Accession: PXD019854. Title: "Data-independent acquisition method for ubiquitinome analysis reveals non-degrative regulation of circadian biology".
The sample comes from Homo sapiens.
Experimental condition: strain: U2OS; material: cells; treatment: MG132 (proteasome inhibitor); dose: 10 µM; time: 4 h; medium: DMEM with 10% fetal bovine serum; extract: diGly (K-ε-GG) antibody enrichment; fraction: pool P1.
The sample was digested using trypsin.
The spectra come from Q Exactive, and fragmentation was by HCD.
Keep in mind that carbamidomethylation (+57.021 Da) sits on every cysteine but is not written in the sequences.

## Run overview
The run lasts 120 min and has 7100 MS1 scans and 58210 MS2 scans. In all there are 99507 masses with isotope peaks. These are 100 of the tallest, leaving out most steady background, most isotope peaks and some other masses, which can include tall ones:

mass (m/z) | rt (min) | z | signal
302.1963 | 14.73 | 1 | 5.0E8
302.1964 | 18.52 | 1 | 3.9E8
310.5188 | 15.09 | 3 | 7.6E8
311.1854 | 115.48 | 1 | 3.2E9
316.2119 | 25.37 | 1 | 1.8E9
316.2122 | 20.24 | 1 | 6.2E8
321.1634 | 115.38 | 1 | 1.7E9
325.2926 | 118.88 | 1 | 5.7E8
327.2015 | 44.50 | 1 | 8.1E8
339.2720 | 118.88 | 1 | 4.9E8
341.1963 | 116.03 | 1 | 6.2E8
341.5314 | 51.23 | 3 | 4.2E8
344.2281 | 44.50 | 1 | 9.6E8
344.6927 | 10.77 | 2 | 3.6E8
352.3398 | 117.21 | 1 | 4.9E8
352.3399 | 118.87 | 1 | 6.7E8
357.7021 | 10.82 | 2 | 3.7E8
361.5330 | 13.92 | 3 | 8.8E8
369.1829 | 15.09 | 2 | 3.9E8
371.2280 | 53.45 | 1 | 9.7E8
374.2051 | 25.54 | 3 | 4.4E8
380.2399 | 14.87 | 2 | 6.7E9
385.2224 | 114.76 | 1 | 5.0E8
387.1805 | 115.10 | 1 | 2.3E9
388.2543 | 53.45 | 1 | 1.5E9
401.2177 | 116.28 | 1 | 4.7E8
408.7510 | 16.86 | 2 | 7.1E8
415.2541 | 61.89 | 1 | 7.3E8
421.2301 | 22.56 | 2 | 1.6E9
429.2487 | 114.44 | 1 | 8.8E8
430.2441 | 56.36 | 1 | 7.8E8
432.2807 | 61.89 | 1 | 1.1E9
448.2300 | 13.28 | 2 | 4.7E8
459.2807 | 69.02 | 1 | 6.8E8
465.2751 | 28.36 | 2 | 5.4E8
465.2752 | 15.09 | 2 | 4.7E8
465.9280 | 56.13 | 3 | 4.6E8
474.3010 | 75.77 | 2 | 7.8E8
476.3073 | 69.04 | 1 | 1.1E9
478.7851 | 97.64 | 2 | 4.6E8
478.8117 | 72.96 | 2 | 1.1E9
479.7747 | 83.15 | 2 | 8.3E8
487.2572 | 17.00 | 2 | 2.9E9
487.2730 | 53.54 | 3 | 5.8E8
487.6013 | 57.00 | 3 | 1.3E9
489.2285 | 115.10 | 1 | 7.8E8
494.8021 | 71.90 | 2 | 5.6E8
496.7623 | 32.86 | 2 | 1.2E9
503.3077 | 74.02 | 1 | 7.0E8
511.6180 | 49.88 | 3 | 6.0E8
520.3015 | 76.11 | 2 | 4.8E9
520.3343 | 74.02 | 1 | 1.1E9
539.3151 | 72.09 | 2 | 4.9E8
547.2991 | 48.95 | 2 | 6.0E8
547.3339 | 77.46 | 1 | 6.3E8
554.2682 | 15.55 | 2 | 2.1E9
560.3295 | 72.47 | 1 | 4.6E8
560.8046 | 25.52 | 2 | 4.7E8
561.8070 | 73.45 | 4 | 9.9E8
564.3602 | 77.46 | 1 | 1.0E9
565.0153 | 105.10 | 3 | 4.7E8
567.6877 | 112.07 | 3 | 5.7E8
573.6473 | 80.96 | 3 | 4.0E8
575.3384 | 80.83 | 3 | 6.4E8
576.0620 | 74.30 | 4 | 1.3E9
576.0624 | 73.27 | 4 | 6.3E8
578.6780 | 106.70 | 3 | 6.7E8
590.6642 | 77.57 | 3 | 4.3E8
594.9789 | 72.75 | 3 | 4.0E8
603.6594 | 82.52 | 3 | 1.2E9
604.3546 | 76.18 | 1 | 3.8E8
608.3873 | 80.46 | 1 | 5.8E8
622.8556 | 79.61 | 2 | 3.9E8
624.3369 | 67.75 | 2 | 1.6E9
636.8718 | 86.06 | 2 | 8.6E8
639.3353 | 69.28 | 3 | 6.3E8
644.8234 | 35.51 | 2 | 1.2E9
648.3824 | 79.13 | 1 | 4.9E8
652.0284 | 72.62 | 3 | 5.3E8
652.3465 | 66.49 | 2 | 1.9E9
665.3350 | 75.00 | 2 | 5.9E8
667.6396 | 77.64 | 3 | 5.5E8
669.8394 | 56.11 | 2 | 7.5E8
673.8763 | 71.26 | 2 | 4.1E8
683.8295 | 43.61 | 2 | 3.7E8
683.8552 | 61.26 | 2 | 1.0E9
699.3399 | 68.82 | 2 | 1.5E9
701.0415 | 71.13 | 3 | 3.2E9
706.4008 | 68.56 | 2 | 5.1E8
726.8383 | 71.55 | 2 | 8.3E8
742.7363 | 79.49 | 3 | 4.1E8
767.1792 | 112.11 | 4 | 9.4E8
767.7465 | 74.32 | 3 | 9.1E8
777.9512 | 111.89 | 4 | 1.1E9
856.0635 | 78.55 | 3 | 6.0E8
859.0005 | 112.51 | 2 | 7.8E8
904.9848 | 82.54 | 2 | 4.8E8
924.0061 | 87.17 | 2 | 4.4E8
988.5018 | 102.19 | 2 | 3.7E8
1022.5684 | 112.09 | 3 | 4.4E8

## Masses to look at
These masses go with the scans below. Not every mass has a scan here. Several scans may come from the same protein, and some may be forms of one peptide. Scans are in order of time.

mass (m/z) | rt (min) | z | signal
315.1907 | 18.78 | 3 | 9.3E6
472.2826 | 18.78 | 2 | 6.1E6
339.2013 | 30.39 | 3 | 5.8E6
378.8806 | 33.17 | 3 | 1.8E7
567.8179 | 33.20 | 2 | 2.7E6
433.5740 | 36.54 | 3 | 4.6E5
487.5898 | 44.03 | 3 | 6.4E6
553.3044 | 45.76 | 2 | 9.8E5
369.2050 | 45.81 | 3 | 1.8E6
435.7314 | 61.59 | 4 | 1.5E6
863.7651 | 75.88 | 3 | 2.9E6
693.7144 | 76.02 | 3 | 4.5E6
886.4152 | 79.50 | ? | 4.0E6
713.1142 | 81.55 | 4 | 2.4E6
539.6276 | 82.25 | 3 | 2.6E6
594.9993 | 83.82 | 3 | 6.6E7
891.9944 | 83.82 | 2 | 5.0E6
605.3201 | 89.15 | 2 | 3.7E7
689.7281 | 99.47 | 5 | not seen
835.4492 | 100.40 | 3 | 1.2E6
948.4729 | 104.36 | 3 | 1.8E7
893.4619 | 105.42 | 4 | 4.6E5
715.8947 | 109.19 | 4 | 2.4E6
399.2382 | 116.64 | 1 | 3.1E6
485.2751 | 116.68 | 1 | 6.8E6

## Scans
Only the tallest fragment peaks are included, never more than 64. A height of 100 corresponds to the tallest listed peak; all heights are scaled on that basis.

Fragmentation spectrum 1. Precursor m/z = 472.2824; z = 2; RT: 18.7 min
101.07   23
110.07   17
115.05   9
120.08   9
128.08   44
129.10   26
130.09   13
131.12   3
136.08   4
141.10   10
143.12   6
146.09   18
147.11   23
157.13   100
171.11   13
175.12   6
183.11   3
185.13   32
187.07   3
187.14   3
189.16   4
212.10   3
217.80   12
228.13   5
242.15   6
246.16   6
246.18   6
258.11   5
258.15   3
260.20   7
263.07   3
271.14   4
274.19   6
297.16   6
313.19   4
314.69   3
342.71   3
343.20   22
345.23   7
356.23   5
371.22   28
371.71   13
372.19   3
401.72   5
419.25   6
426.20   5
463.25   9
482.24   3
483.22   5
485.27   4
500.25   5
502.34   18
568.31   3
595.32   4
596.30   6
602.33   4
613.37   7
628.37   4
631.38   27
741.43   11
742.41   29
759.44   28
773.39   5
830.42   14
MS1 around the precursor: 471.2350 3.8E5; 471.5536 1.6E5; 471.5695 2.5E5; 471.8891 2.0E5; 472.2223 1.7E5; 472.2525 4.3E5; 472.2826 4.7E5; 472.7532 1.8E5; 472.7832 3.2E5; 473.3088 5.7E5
Annotated peaks:
  101.07 Q immonium
  129.10 y1-H2O
  130.09 y1-NH3
  147.11 y1
  157.13 a2
  185.13 b2
  242.15 internal LQ
  258.11 internal QE
  260.20 y2
  313.19 b3
  356.23 internal K(+114.04)L
  371.22 y5-H2O++
  371.71 y5-NH3++
  372.19 internal EK(+114.04)
  482.24 internal QEK(+114.04)-H2O
  485.27 internal EK(+114.04)L
  500.25 internal QEK(+114.04)
  502.34 y3
  613.37 y4-H2O
  631.38 y4
  741.43 y5-H2O
  742.41 y5-NH3
  759.44 y5
Candidate: ALQEK(+114.04)LK (prob. 90%)

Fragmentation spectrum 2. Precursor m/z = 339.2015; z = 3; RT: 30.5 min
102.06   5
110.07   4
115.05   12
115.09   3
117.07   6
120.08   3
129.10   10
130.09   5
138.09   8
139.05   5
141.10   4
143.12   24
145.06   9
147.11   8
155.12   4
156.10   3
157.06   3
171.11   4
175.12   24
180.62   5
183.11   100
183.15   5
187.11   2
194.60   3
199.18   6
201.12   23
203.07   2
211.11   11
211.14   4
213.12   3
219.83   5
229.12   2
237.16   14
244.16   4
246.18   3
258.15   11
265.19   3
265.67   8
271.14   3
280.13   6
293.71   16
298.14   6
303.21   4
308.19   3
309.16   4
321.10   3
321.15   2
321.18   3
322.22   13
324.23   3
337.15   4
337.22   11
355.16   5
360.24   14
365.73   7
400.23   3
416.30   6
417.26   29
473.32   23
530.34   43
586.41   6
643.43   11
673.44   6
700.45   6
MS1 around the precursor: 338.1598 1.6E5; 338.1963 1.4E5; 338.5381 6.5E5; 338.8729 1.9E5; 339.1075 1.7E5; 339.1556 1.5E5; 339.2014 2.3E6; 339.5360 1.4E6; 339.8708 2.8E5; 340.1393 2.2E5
Annotated peaks: no assignments
Candidate: none found

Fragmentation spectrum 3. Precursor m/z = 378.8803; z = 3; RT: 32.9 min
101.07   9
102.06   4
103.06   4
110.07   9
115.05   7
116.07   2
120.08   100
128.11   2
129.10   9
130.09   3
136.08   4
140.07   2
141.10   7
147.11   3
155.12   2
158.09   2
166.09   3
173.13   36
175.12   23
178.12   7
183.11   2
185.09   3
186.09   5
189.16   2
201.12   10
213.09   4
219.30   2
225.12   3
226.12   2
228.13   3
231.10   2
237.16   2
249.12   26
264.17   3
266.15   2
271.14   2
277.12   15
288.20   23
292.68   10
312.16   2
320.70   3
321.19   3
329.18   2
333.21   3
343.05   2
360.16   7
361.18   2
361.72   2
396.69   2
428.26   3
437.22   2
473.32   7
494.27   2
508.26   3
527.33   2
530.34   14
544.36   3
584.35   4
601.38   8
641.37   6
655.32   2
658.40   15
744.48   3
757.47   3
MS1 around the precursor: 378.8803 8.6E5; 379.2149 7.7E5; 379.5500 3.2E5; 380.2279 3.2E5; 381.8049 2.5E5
Annotated peaks:
  101.07 Q immonium
  102.06 E immonium
  120.08 F immonium
  158.09 y1-NH3
  173.13 internal TV-CO
  175.12 y1
  183.11 internal TV-H2O
  201.12 internal TV
  213.09 internal ET-H2O
  228.13 internal VQ
  231.10 internal ET
  249.12 a2
  277.12 b2
  288.20 y2
  321.19 y4-NH3++
  329.18 internal TVQ
  360.16 b3-H2O
  530.34 y3
  641.37 y4-NH3
  658.40 y4
  757.47 y5
Candidate: FETVQK(+114.04)LR (prob. 99%)

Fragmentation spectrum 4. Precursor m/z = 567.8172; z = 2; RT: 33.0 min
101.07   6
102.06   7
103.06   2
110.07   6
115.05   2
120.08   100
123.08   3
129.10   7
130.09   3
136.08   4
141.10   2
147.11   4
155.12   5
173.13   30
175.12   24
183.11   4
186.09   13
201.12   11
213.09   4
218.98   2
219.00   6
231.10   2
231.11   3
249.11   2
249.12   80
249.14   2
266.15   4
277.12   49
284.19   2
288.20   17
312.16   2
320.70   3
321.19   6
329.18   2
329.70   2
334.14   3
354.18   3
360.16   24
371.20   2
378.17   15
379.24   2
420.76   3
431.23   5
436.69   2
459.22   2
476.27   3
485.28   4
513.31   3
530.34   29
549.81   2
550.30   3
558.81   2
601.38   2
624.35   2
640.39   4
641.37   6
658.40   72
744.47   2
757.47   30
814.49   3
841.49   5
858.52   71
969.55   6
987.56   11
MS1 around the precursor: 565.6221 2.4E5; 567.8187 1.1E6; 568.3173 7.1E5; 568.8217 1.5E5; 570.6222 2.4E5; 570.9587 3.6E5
Same neutral mass as scan 3, at another charge and at about the same time. The peaks in common include scan 3's b2, y1, y2, y3, y4 and y5.
Annotated peaks:
  101.07 Q immonium
  102.06 E immonium
  120.08 F immonium
  173.13 internal TV-CO
  175.12 y1
  183.11 internal TV-H2O
  201.12 internal TV
  213.09 internal ET-H2O
  231.10 internal ET
  249.12 a2
  277.12 b2
  288.20 y2
  321.19 y4-NH3++
  329.18 internal TVQ
  329.70 y4++
  360.16 b3-H2O
  371.20 internal QK(+114.04)
  378.17 b3
  379.24 y5++
  420.76 y6-H2O++
  459.22 b4-H2O
  485.28 y7-H2O++
  513.31 y3-NH3
  530.34 y3
  558.81 prec-H2O++
  640.39 y4-H2O
  641.37 y4-NH3
  658.40 y4
  757.47 y5
  841.49 y6-NH3
  858.52 y6
  969.55 y7-H2O
  987.56 y7
Candidate: FETVQK(+114.04)LR (prob. 99%)

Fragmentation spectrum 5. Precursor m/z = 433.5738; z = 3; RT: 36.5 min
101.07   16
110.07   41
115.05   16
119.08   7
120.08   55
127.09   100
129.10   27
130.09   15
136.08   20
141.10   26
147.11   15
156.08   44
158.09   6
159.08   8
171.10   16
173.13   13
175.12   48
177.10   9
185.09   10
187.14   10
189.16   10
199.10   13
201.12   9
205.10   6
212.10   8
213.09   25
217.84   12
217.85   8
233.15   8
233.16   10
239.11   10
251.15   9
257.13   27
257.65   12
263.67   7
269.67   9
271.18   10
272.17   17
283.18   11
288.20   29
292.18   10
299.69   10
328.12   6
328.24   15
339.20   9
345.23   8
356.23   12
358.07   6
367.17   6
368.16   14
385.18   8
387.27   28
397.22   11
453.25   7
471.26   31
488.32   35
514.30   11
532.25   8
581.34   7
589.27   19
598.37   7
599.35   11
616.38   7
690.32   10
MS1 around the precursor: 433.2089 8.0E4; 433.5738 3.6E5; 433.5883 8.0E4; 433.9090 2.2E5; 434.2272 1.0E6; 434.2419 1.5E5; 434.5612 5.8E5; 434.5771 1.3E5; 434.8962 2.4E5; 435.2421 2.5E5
Annotated peaks:
  101.07 Q immonium
  158.09 y1-NH3
  175.12 y1
  271.18 y2-NH3
  288.20 y2
  299.69 y5-H2O++
  328.12 internal DPD
  328.24 a2
  339.20 b2-NH3
  356.23 b2
  387.27 y3
  453.25 b3-H2O
  471.26 b3
  488.32 y4
  598.37 y5-H2O
  599.35 y5-NH3
  616.38 y5
Candidate: K(+114.04)IDPDQTVIR (prob. 99%)

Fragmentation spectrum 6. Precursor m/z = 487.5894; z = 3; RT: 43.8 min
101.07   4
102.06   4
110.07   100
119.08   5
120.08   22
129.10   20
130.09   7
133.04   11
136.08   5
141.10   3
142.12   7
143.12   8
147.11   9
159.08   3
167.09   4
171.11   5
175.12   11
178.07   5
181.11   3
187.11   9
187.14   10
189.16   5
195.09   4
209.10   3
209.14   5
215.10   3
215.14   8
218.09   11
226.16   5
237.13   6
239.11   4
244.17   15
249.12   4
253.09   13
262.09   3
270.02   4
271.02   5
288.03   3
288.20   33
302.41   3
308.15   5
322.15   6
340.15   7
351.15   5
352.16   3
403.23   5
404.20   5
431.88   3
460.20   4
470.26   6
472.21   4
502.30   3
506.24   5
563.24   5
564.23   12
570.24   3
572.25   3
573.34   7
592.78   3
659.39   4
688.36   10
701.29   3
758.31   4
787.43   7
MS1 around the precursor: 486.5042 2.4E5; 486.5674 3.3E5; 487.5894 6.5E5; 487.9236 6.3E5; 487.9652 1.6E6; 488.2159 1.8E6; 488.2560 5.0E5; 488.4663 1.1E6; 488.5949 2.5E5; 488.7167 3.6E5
Annotated peaks:
  133.04 C(cam) immonium
  175.12 y1
  187.14 a2
  215.14 b2
  288.20 y2
  403.23 y3
  502.30 y4
  573.34 y5
  688.36 y6
  787.43 y7
Candidate: ITCGK(+114.04)VDAVDLR (prob. 99%)
Looks chimeric with: HDVM(+15.99)AHVHTFGHCCPK [z=4] - y1 147.11, y2 244.17, b2 253.09, b3 352.16, y4 564.23, b5 570.24, y5 701.29, y6 758.31

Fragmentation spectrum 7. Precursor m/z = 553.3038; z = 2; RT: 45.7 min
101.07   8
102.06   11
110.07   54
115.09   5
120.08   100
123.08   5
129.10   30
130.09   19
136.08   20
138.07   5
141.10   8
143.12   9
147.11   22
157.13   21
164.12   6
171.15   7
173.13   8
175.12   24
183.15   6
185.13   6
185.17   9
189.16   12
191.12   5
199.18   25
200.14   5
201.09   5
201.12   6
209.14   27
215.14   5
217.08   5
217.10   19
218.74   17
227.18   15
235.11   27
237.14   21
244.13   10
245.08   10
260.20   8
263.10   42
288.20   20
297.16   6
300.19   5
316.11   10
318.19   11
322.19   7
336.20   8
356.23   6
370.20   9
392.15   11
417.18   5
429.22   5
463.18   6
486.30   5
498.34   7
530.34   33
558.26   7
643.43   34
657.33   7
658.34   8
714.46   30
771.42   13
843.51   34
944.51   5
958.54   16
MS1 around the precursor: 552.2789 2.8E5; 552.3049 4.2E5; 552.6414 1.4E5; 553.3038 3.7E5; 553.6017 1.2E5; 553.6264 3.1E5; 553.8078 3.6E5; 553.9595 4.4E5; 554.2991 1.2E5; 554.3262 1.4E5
Annotated peaks:
  102.06 E immonium
  120.08 F immonium
  157.13 internal AL-CO
  175.12 y1
  185.13 internal AL
  201.09 internal EA
  217.08 internal DE-CO
  235.11 a2
  245.08 internal DE
  263.10 b2
  288.20 y2
  316.11 internal DEA
  356.23 internal LK(+114.04)
  392.15 b3
  463.18 b4
  530.34 y3
  558.26 b5-H2O
  643.43 y4
  714.46 y5
  843.51 y6
  958.54 y7
Candidate: FDEALK(+114.04)LR (prob. 99%)

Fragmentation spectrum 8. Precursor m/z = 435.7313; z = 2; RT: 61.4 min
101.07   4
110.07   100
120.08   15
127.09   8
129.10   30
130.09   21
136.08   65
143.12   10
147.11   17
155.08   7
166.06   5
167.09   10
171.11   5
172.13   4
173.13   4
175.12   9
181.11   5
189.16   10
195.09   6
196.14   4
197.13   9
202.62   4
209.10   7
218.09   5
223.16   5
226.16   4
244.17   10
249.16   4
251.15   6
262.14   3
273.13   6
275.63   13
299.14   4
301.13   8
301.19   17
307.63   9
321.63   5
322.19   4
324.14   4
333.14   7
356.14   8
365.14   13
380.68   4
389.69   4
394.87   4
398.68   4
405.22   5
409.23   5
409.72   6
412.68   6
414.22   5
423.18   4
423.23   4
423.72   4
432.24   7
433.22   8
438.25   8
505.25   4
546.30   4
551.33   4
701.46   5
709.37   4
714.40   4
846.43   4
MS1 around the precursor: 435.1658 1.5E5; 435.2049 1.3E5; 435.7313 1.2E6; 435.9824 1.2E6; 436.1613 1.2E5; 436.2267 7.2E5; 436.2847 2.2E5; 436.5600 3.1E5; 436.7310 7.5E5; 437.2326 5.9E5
Annotated peaks: no assignments
Candidate: not identified

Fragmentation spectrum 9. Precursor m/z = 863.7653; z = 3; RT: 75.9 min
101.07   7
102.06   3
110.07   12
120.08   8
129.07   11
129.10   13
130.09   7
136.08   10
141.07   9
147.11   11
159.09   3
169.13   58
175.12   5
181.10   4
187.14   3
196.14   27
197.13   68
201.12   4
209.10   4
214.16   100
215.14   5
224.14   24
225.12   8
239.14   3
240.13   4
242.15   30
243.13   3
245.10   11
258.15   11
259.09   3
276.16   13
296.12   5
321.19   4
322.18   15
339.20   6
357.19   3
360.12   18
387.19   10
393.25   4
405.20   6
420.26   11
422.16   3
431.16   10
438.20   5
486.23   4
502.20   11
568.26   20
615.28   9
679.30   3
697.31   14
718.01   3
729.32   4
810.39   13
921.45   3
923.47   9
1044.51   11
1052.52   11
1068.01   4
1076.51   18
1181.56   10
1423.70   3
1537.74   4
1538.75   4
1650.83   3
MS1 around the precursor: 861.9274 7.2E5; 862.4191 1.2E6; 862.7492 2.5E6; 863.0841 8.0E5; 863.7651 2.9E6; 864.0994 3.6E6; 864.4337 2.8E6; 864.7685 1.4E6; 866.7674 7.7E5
Annotated peaks:
  101.07 a1
  102.06 E immonium
  129.10 y1-H2O
  130.09 y1-NH3
  136.08 Y immonium
  147.11 y1
  169.13 internal PV-CO
  197.13 internal PV
  214.16 a2
  215.14 internal EL-CO
  224.14 b2-H2O
  225.12 b2-NH3
  242.15 b2
  243.13 internal EL
  245.10 internal PM(+15.99)
  258.15 y2-H2O
  259.09 internal EE
  276.16 y2
  321.19 b3-H2O
  322.18 b3-NH3
  339.20 b3
  357.19 internal NK(+114.04)
  360.12 internal PM(+15.99)D
  387.19 y3-H2O
  405.20 y3
  420.26 b4-H2O
  422.16 internal EYE
  431.16 internal PM(+15.99)DA
  486.23 internal NK(+114.04)E
  502.20 internal PM(+15.99)DAA
  568.26 y4
  615.28 internal PM(+15.99)DAAL
  679.30 y5-H2O
  697.31 y5
  810.39 y6
  921.45 b9-H2O
  923.47 y7
  1044.51 y17-CH4SO++
  1052.52 y8
  1068.01 y17-NH3++
  1076.51 y17++
  1181.56 y9
  1423.70 y10
  1650.83 y12
Candidate: QLPVPM(+15.99)DAALNK(+114.04)EELLEYEEK (prob. 98%)

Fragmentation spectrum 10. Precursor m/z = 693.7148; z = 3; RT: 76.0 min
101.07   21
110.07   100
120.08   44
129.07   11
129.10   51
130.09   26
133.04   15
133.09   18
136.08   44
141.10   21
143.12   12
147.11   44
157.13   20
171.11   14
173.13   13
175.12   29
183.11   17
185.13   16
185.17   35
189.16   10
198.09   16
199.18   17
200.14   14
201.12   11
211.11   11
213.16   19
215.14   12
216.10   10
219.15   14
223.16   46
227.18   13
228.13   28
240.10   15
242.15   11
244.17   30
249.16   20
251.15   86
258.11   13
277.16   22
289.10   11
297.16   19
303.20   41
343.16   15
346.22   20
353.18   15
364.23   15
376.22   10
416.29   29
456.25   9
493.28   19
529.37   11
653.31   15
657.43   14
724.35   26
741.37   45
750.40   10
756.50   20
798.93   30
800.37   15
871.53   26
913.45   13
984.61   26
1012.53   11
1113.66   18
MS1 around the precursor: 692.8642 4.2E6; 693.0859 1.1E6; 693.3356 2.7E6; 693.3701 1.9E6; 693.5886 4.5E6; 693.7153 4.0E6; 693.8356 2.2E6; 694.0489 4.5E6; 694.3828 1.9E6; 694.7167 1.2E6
Annotated peaks:
  101.07 Q immonium
  110.07 H immonium
  129.10 y1-H2O
  130.09 y1-NH3
  133.04 C(cam) immonium
  143.12 internal IG-CO
  147.11 y1
  171.11 internal IG
  199.18 internal LL-CO
  200.14 internal VQ-CO
  223.16 a2
  227.18 internal LL
  228.13 internal VQ
  242.15 internal QI
  251.15 b2
  303.20 y3
  343.16 internal DVQ
  346.22 b3-H2O
  364.23 b3
  416.29 y4
  456.25 internal LDVQ
  493.28 b4
  529.37 y5
  653.31 b5
  657.43 y6
  724.35 b6
  756.50 y7
  871.53 y8
  984.61 y9
  1113.66 y10
Candidate: HLLECAK(+114.04)ELDVQIIGVK (prob. 99%)

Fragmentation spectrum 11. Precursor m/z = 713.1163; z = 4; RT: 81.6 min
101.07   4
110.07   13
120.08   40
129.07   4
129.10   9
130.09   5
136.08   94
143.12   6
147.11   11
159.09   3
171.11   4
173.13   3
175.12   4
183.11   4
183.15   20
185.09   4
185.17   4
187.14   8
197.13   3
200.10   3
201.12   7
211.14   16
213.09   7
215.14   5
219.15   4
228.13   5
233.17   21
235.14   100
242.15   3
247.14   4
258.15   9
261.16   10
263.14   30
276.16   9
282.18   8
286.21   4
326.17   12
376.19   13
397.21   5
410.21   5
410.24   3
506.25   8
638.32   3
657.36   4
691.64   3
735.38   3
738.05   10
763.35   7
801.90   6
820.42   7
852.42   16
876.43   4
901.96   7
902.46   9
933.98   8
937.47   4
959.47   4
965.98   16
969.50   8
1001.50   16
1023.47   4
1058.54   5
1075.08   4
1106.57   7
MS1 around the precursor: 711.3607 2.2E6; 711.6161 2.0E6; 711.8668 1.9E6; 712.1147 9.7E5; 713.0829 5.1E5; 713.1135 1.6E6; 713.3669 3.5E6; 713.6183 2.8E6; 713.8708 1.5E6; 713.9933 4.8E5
Annotated peaks:
  101.07 internal AG-CO
  110.07 H immonium
  120.08 F immonium
  129.07 internal AG
  129.10 y1-H2O
  130.09 y1-NH3
  136.08 Y immonium
  143.12 internal AV-CO
  147.11 y1
  171.11 internal AV
  173.13 internal VT-CO
  183.11 internal VT-H2O
  183.15 internal PL-CO
  185.09 internal DP-CO
  200.10 internal AGA
  201.12 internal VT
  211.14 internal PL
  213.09 internal DP
  219.15 internal VF-CO
  228.13 internal GAV
  233.17 internal FL-CO
  235.14 a2
  242.15 internal LAG
  247.14 internal VF
  258.15 y2-H2O
  261.16 internal FL
  263.14 b2
  276.16 y2
  282.18 internal PLA
  326.17 internal LDP
  376.19 internal FLD
  397.21 internal DPLA
  410.21 b3
  410.24 internal PLAGA
  506.25 y4
  638.32 b5
  735.38 b6
  738.05 y20+++
  763.35 y7
  801.90 y13++
  820.42 y14-CH4SO++
  852.42 y14++
  876.43 y8
  901.96 y15++
  902.46 y15++ M+1
  933.98 y17-CH4SO++
  937.47 y16++
  959.47 y9-CH4SO
  965.98 y17++
  969.50 y18-CH4SO++
  1001.50 y18++
  1023.47 y9
  1058.54 y10-CH4SO
  1106.57 y20++
Candidate: YVFLDPLAGAVTK(+114.04)THVM(+15.99)LGAETEEK (prob. 99%)

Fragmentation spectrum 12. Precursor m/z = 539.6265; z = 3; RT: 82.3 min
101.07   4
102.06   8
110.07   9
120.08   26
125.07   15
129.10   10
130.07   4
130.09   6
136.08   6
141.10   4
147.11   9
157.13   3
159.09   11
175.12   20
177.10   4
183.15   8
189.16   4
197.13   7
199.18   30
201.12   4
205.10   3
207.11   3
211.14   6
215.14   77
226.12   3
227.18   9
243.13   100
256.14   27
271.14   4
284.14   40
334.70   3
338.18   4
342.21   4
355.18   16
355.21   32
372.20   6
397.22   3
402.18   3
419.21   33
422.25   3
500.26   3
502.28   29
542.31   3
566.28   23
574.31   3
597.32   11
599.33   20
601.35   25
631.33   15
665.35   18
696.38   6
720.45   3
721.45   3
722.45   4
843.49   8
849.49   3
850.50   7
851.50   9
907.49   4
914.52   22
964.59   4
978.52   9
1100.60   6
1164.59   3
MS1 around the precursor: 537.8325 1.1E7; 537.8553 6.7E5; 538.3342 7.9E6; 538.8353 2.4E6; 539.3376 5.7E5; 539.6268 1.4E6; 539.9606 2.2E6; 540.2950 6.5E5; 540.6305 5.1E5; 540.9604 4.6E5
Annotated peaks:
  102.06 E immonium
  120.08 F immonium
  159.09 W immonium
  175.12 y1
  183.15 internal IP-CO
  211.14 internal IP
  215.14 a2
  243.13 b2
  256.14 internal PW-CO
  284.14 internal PW
  342.21 internal K(+114.04)V
  355.18 internal PWA
  355.21 y3-CH4SO
  397.22 internal IPW
  402.18 y3-NH3
  419.21 y3
  500.26 internal WAK(+114.04)
  502.28 y4-CH4SO
  566.28 y4
  597.32 internal PWAK(+114.04)
  599.33 y9-CH4SO++
  601.35 y5-CH4SO
  631.33 y9++
  665.35 y5
  696.38 internal PWAK(+114.04)V
  843.49 y6-CH4SO
  907.49 y6
  914.52 y7-CH4SO
  978.52 y7
  1100.60 y8-CH4SO
  1164.59 y8
Candidate: LEIPWAK(+114.04)VFPM(+15.99)R (prob. 99%)

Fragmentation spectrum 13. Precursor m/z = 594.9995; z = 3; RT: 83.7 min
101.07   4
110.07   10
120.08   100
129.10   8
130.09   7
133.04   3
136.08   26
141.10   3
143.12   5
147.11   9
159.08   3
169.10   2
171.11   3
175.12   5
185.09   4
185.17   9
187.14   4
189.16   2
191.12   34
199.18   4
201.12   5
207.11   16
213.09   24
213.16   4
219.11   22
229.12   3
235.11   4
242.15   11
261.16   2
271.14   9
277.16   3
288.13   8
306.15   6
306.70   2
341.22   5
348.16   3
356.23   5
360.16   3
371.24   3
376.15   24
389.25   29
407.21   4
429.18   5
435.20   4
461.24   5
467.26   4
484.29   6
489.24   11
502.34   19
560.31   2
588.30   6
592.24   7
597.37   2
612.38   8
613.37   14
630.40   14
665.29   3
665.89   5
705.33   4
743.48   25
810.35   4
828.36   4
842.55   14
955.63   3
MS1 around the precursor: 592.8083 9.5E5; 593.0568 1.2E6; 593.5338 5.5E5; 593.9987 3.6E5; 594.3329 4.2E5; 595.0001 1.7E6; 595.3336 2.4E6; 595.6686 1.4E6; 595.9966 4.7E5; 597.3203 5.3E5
Annotated peaks:
  101.07 Q immonium
  120.08 F immonium
  129.10 y1-H2O
  130.09 y1-NH3
  136.08 Y immonium
  147.11 y1
  159.08 internal AS
  185.09 internal PD-CO
  185.17 internal LV-CO
  191.12 a2
  207.11 internal SF-CO
  213.09 internal PD
  213.16 internal LV
  219.11 b2
  235.11 internal SF
  242.15 internal IQ
  277.16 internal YL
  288.13 b3-H2O
  306.15 b3
  341.22 internal VIQ
  356.23 internal IK(+114.04)
  360.16 internal FPD
  371.24 y2-H2O
  376.15 internal PDY
  389.25 y2
  435.20 b4-H2O
  484.29 internal QIK(+114.04)
  489.24 internal PDYL
  502.34 y3
  588.30 internal PDYLV
  597.37 internal IQIK(+114.04)
  612.38 y4-H2O
  613.37 y4-NH3
  630.40 y4
  665.29 b6
  665.89 y10++
  743.48 y5
  810.35 b7-H2O
  828.36 b7
  842.55 y6
  955.63 y7
Candidate: FASFPDYLVIQIK(+114.04)K (prob. 99%)

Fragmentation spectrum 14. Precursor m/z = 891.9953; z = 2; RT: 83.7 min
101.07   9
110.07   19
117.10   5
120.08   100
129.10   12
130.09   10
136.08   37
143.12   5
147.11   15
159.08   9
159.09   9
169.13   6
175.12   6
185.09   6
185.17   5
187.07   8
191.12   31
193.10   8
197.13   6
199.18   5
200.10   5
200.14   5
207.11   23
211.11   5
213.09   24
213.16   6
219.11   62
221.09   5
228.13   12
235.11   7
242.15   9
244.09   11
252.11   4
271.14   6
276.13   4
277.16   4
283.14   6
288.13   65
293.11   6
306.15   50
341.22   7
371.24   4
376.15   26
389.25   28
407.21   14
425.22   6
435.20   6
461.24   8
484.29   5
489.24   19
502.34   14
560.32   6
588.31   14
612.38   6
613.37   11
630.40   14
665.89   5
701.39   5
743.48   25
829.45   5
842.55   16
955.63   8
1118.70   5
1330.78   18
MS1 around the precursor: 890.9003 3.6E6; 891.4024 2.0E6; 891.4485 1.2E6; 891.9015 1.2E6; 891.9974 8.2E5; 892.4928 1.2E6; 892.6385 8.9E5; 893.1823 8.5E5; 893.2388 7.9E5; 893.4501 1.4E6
The same neutral mass as scan 13, in a different charge state and at about the same time. Shared peaks include scan 13's y1, y2, y3, y4, y5, y6, y7 and y10++.
Annotated peaks:
  101.07 Q immonium
  120.08 F immonium
  129.10 y1-H2O
  130.09 y1-NH3
  136.08 Y immonium
  147.11 y1
  159.08 internal AS
  185.09 internal PD-CO
  185.17 internal LV-CO
  191.12 a2
  207.11 internal SF-CO
  213.09 internal PD
  213.16 internal LV
  219.11 b2
  235.11 internal SF
  242.15 internal IQ
  277.16 internal YL
  288.13 b3-H2O
  306.15 b3
  341.22 internal VIQ
  371.24 y2-H2O
  376.15 internal PDY
  389.25 y2
  435.20 b4-H2O
  484.29 internal QIK(+114.04)
  489.24 internal PDYL
  502.34 y3
  588.31 internal PDYLV
  612.38 y4-H2O
  613.37 y4-NH3
  630.40 y4
  665.89 y10++
  701.39 internal PDYLVI
  743.48 y5
  842.55 y6
  955.63 y7
  1118.70 y8
  1330.78 y10
Candidate: FASFPDYLVIQIK(+114.04)K (prob. 99%)

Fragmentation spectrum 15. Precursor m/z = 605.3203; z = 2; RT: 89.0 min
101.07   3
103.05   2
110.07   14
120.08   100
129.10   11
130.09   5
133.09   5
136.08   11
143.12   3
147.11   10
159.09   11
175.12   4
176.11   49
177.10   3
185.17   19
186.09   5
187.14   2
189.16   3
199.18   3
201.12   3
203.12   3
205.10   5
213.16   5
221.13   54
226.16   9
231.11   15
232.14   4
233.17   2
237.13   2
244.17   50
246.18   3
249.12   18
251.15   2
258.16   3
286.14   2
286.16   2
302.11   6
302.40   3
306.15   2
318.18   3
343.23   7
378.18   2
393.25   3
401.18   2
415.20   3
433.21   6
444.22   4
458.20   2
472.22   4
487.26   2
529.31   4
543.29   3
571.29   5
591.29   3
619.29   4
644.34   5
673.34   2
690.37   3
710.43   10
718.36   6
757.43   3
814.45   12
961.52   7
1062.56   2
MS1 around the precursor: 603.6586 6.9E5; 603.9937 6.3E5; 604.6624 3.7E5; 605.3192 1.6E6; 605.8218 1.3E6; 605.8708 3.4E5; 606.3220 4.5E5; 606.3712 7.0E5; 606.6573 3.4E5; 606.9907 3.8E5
Annotated peaks:
  120.08 F immonium
  129.10 y1-H2O
  130.09 y1-NH3
  147.11 y1
  159.09 W immonium
  177.10 internal FG-CO
  205.10 internal FG
  221.13 a2
  226.16 y2-H2O
  231.11 b2-H2O
  244.17 y2
  249.12 b2
  258.16 internal WV-CO
  286.14 internal GLD
  286.16 internal WV
  302.11 internal DW
  306.15 internal TFG
  318.18 internal FGL
  343.23 y3
  378.18 b3-H2O
  401.18 internal DWV
  415.20 internal LDW
  433.21 internal FGLD
  472.22 internal GLDW
  529.31 y4
  644.34 y5
  757.43 y6
  814.45 y7
  961.52 y8
  1062.56 y9
Candidate: FTFGLDWVPK (prob. 99%)

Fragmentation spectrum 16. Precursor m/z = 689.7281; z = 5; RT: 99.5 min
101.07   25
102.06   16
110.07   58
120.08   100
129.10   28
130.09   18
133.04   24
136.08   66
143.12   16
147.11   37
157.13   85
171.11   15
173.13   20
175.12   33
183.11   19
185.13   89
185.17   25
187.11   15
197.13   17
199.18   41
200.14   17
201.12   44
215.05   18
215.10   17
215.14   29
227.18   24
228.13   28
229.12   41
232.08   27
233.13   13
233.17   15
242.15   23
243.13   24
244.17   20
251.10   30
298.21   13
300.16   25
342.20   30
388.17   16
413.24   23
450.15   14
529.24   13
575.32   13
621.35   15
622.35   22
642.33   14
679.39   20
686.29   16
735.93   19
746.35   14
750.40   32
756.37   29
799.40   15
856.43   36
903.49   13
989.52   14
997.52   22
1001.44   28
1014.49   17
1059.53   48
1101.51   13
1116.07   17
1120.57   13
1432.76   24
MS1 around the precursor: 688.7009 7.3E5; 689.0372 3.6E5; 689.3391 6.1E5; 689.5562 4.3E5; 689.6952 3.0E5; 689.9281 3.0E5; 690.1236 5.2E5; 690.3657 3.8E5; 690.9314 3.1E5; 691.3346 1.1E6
Annotated peaks:
  110.07 H immonium
  120.08 F immonium
  133.04 C(cam) immonium
  136.08 Y immonium
  175.12 y1
  799.40 y7
  856.43 y8
Candidate: SSYLNIVGLVGSIDNDFCGTDM(+15.99)TIGTDSALHR (prob. 60%); else another sequence or form (prob. 40%)
Looks chimeric with: DYIHINIGALELSANHNILQIVDVCHDVEK [z=5] - y1 147.11, b4 529.24, b5 642.33, b9 997.52, y8 1001.44

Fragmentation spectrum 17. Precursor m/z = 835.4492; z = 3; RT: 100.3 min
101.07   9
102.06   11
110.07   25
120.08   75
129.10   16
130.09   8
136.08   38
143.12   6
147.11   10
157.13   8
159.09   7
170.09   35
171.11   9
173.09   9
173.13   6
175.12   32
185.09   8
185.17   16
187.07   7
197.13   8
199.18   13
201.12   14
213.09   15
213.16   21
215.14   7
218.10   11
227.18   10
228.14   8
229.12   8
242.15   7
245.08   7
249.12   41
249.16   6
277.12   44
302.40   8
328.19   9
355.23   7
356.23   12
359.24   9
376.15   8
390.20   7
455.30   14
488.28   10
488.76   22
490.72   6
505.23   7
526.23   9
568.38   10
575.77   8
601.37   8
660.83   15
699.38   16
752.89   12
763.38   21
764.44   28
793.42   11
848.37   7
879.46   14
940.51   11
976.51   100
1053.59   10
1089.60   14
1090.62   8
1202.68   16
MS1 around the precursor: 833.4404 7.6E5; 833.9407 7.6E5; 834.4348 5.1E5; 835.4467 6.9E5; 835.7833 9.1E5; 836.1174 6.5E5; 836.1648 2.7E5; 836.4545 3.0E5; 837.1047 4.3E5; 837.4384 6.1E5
Annotated peaks:
  102.06 E immonium
  120.08 F immonium
  136.08 Y immonium
  175.12 y1
  185.09 internal PD-CO
  185.17 internal IV-CO
  199.18 internal IL-CO
  201.12 internal LD-CO
  213.09 internal PD
  213.16 internal IV
  227.18 internal IL
  229.12 internal LD
  245.08 internal DE
  249.12 a2
  277.12 b2
  356.23 internal K(+114.04)I
  359.24 y3
  376.15 internal PDY
  390.20 b3
  455.30 internal VK(+114.04)I
  488.28 y4
  488.76 y8++
  505.23 b4
  568.38 internal K(+114.04)IVI
  601.37 y5
  764.44 y6
  848.37 b7
  879.46 y7
  976.51 y8
  1089.60 y9
  1202.68 y10
Candidate: FELDEDVK(+114.04)IVILPDYLEIAR (prob. 99%)

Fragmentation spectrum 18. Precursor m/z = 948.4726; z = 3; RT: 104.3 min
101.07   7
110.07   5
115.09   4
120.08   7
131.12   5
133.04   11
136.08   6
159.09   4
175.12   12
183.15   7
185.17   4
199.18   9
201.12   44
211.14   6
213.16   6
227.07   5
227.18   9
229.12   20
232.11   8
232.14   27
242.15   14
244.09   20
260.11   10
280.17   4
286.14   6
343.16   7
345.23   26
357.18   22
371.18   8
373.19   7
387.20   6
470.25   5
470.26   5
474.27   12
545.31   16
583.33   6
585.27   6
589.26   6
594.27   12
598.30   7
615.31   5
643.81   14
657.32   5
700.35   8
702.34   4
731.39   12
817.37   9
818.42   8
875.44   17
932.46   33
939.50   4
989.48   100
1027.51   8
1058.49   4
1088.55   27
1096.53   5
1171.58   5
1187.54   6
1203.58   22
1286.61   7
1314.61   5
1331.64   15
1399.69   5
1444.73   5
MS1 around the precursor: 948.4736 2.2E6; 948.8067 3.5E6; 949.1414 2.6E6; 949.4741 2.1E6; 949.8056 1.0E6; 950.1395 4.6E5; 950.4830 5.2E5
Annotated peaks:
  101.07 Q immonium
  133.04 C(cam) immonium
  159.09 W immonium
  175.12 y1
  183.15 internal PL-CO
  185.17 internal VL-CO
  199.18 internal LL-CO
  201.12 a2
  211.14 internal PL
  213.16 internal VL
  227.18 internal LL
  229.12 b2
  232.11 internal CV-CO
  232.14 y2
  242.15 internal LQ
  244.09 internal QD
  260.11 internal CV
  286.14 b3
  343.16 b6-NH3++
  345.23 y3
  357.18 internal LQD
  371.18 internal PLC
  373.19 internal LCV
  387.20 internal GSK(+114.04)
  470.25 internal PLCV
  470.26 internal LLQD
  474.27 y4
  545.31 y5
  583.33 internal PLCVL
  585.27 b10-H2O++
  594.27 b10++
  615.31 b5
  643.81 b11++
  657.32 y13-H2O++
  700.35 b12++
  702.34 b6
  731.39 y6
  817.37 b7
  818.42 y7
  875.44 y8
  932.46 y9
  989.48 y10
  1027.51 b9
  1088.55 y11
  1187.54 b10
  1203.58 y12
  1286.61 b11
  1314.61 y13-NH3
  1331.64 y13
  1399.69 b12
  1444.73 y14
Candidate: DIGSK(+114.04)SDPLCVLLQDVGGGSWAELGR (prob. 99%)

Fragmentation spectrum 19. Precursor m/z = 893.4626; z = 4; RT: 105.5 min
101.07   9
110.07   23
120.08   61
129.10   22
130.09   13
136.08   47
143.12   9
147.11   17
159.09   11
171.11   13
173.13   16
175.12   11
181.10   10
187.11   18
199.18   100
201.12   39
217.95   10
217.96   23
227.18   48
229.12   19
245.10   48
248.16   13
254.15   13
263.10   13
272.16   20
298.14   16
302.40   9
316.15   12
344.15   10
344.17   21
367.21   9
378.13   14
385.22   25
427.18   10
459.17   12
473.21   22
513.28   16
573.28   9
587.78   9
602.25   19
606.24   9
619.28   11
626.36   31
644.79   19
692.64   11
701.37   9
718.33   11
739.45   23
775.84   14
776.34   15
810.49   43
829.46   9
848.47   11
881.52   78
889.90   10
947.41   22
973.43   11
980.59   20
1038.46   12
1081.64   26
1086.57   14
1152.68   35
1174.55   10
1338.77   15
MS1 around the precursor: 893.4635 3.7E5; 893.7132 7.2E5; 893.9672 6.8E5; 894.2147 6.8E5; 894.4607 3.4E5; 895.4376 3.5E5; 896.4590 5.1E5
Annotated peaks:
  101.07 Q immonium
  110.07 H immonium
  120.08 F immonium
  129.10 y1-H2O
  130.09 y1-NH3
  143.12 internal VA-CO
  147.11 y1
  171.11 internal VA
  173.13 internal SL-CO
  187.11 internal SV
  199.18 a2
  201.12 internal SL
  227.18 b2
  229.12 internal VE
  245.10 internal PM(+15.99)
  248.16 y2
  254.15 internal VAT-H2O
  263.10 internal DF
  272.16 internal VAT
  298.14 internal SLD-H2O
  316.15 internal SLD
  344.15 internal DVE
  344.17 internal PM(+15.99)V
  367.21 y3-H2O
  378.13 internal DFD
  385.22 y3
  459.17 internal DVED
  473.21 internal PM(+15.99)VE
  513.28 y4
  602.25 internal PM(+15.99)VEE
  626.36 y5
  739.45 y6
  810.49 y7
  848.47 y16++
  881.52 y8
  980.59 y9
  1081.64 y10
  1086.57 y20++
  1152.68 y11
  1338.77 y13
Candidate: ILPM(+15.99)VEEK(+114.04)ESLDFDVEDISVATVAAILQHTK (prob. 99%)

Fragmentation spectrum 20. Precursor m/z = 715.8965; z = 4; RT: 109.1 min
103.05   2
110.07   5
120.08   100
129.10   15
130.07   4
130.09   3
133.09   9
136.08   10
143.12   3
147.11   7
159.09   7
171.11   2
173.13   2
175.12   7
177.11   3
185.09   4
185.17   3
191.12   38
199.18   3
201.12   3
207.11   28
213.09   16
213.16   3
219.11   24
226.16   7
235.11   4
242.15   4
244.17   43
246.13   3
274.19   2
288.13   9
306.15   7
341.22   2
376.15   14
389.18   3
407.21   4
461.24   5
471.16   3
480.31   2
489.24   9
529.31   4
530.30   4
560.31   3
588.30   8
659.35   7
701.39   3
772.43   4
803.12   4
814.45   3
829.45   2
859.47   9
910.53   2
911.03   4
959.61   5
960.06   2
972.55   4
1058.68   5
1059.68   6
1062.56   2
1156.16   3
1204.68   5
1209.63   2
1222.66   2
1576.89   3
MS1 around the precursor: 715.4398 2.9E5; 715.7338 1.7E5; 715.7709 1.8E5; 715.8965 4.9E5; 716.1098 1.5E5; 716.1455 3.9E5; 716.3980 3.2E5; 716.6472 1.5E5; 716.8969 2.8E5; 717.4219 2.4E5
Annotated peaks:
  120.08 F immonium
  129.10 y1-H2O
  130.09 y1-NH3
  136.08 Y immonium
  143.12 internal GL-CO
  147.11 y1
  159.09 W immonium
  171.11 internal GL
  185.09 internal PD-CO
  185.17 internal LV-CO
  191.12 a2
  207.11 internal SF-CO
  213.09 internal PD
  213.16 internal LV
  219.11 b2
  226.16 y2-H2O
  235.11 internal SF
  242.15 internal IQ
  244.17 y2
  288.13 b3-H2O
  306.15 b3
  341.22 internal VIQ
  376.15 internal PDY
  489.24 internal PDYL
  529.31 y4
  588.30 internal PDYLV
  701.39 internal PDYLVI
  803.12 y20+++
  814.45 y7
  910.53 y15++
  911.03 y15++ M+1
  960.06 y16++
  1062.56 y9
  1209.63 y10
Candidate: FASFPDYLVIQIKKFTFGLDWVPK with an M+1 precursor (prob. 90%)

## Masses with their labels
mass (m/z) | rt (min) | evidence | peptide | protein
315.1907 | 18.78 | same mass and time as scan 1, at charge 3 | ALQEK(+114.04)LK | WASHC1 (or a close relative)
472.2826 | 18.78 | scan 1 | ALQEK(+114.04)LK | WASHC1 (or a close relative)
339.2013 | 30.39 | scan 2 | no label | -
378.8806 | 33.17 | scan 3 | FETVQK(+114.04)LR | CPNE1
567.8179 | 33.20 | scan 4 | FETVQK(+114.04)LR | CPNE1
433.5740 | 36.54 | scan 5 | K(+114.04)IDPDQTVIR | ZFYVE16
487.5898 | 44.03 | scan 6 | ITCGK(+114.04)VDAVDLR | ZFYVE16
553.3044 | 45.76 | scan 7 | FDEALK(+114.04)LR | PFKM
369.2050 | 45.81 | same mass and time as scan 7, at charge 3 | FDEALK(+114.04)LR | PFKM
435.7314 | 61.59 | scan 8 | no label | -
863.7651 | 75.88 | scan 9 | QLPVPM(+15.99)DAALNK(+114.04)EELLEYEEK | USP5
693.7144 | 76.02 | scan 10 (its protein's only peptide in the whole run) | HLLECAK(+114.04)ELDVQIIGVK | AZIN1 (rests on one peptide)
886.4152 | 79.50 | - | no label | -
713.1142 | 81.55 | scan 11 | YVFLDPLAGAVTK(+114.04)THVM(+15.99)LGAETEEK | WASHC1 (or a close relative)
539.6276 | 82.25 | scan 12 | LEIPWAK(+114.04)VFPM(+15.99)R | ZFYVE16
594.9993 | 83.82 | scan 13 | FASFPDYLVIQIK(+114.04)K | USP5
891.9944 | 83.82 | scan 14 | FASFPDYLVIQIK(+114.04)K | USP5
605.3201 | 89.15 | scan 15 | FTFGLDWVPK | USP5 (or a close relative)
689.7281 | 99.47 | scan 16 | SSYLNIVGLVGSIDNDFCGTDM(+15.99)TIGTDSALHR (uncertain) | PFKM, if the peptide is right
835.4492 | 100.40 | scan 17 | FELDEDVK(+114.04)IVILPDYLEIAR | USP5
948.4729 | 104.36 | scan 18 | DIGSK(+114.04)SDPLCVLLQDVGGGSWAELGR | CPNE1
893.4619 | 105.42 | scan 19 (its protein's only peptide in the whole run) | ILPM(+15.99)VEEK(+114.04)ESLDFDVEDISVATVAAILQHTK | JRKL (rests on one peptide)
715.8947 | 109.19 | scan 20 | FASFPDYLVIQIKKFTFGLDWVPK with an M+1 precursor | USP5
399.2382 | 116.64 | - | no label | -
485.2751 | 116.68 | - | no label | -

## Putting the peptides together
- Scans 1 and 11: 2 peptides of WASH complex subunit 1 (WASHC1, A8K0Z3). These scans cover residues 134-140 and 186-210 of its 465 residues. Each could also come from a close relative.
- Scans 3, 4 and 18: 2 peptides of Copine-1 (CPNE1, Q99829). These scans cover residues 21-46 and 68-75 of its 537 residues.
- Scans 5, 6 and 12: 3 peptides of Zinc finger FYVE domain-containing protein 16 (ZFYVE16, Q7Z3T8). These scans cover residues 455-464, 1181-1192 and 1368-1379 of its 1539 residues.
- Scans 9, 13, 14, 15, 17 and 20: 5 peptides of Ubiquitin carboxyl-terminal hydrolase 5 (USP5, P45974). These scans cover residues 114-133, 488-508 and 562-585 of its 858 residues. 1 of the peptides could also come from a close relative.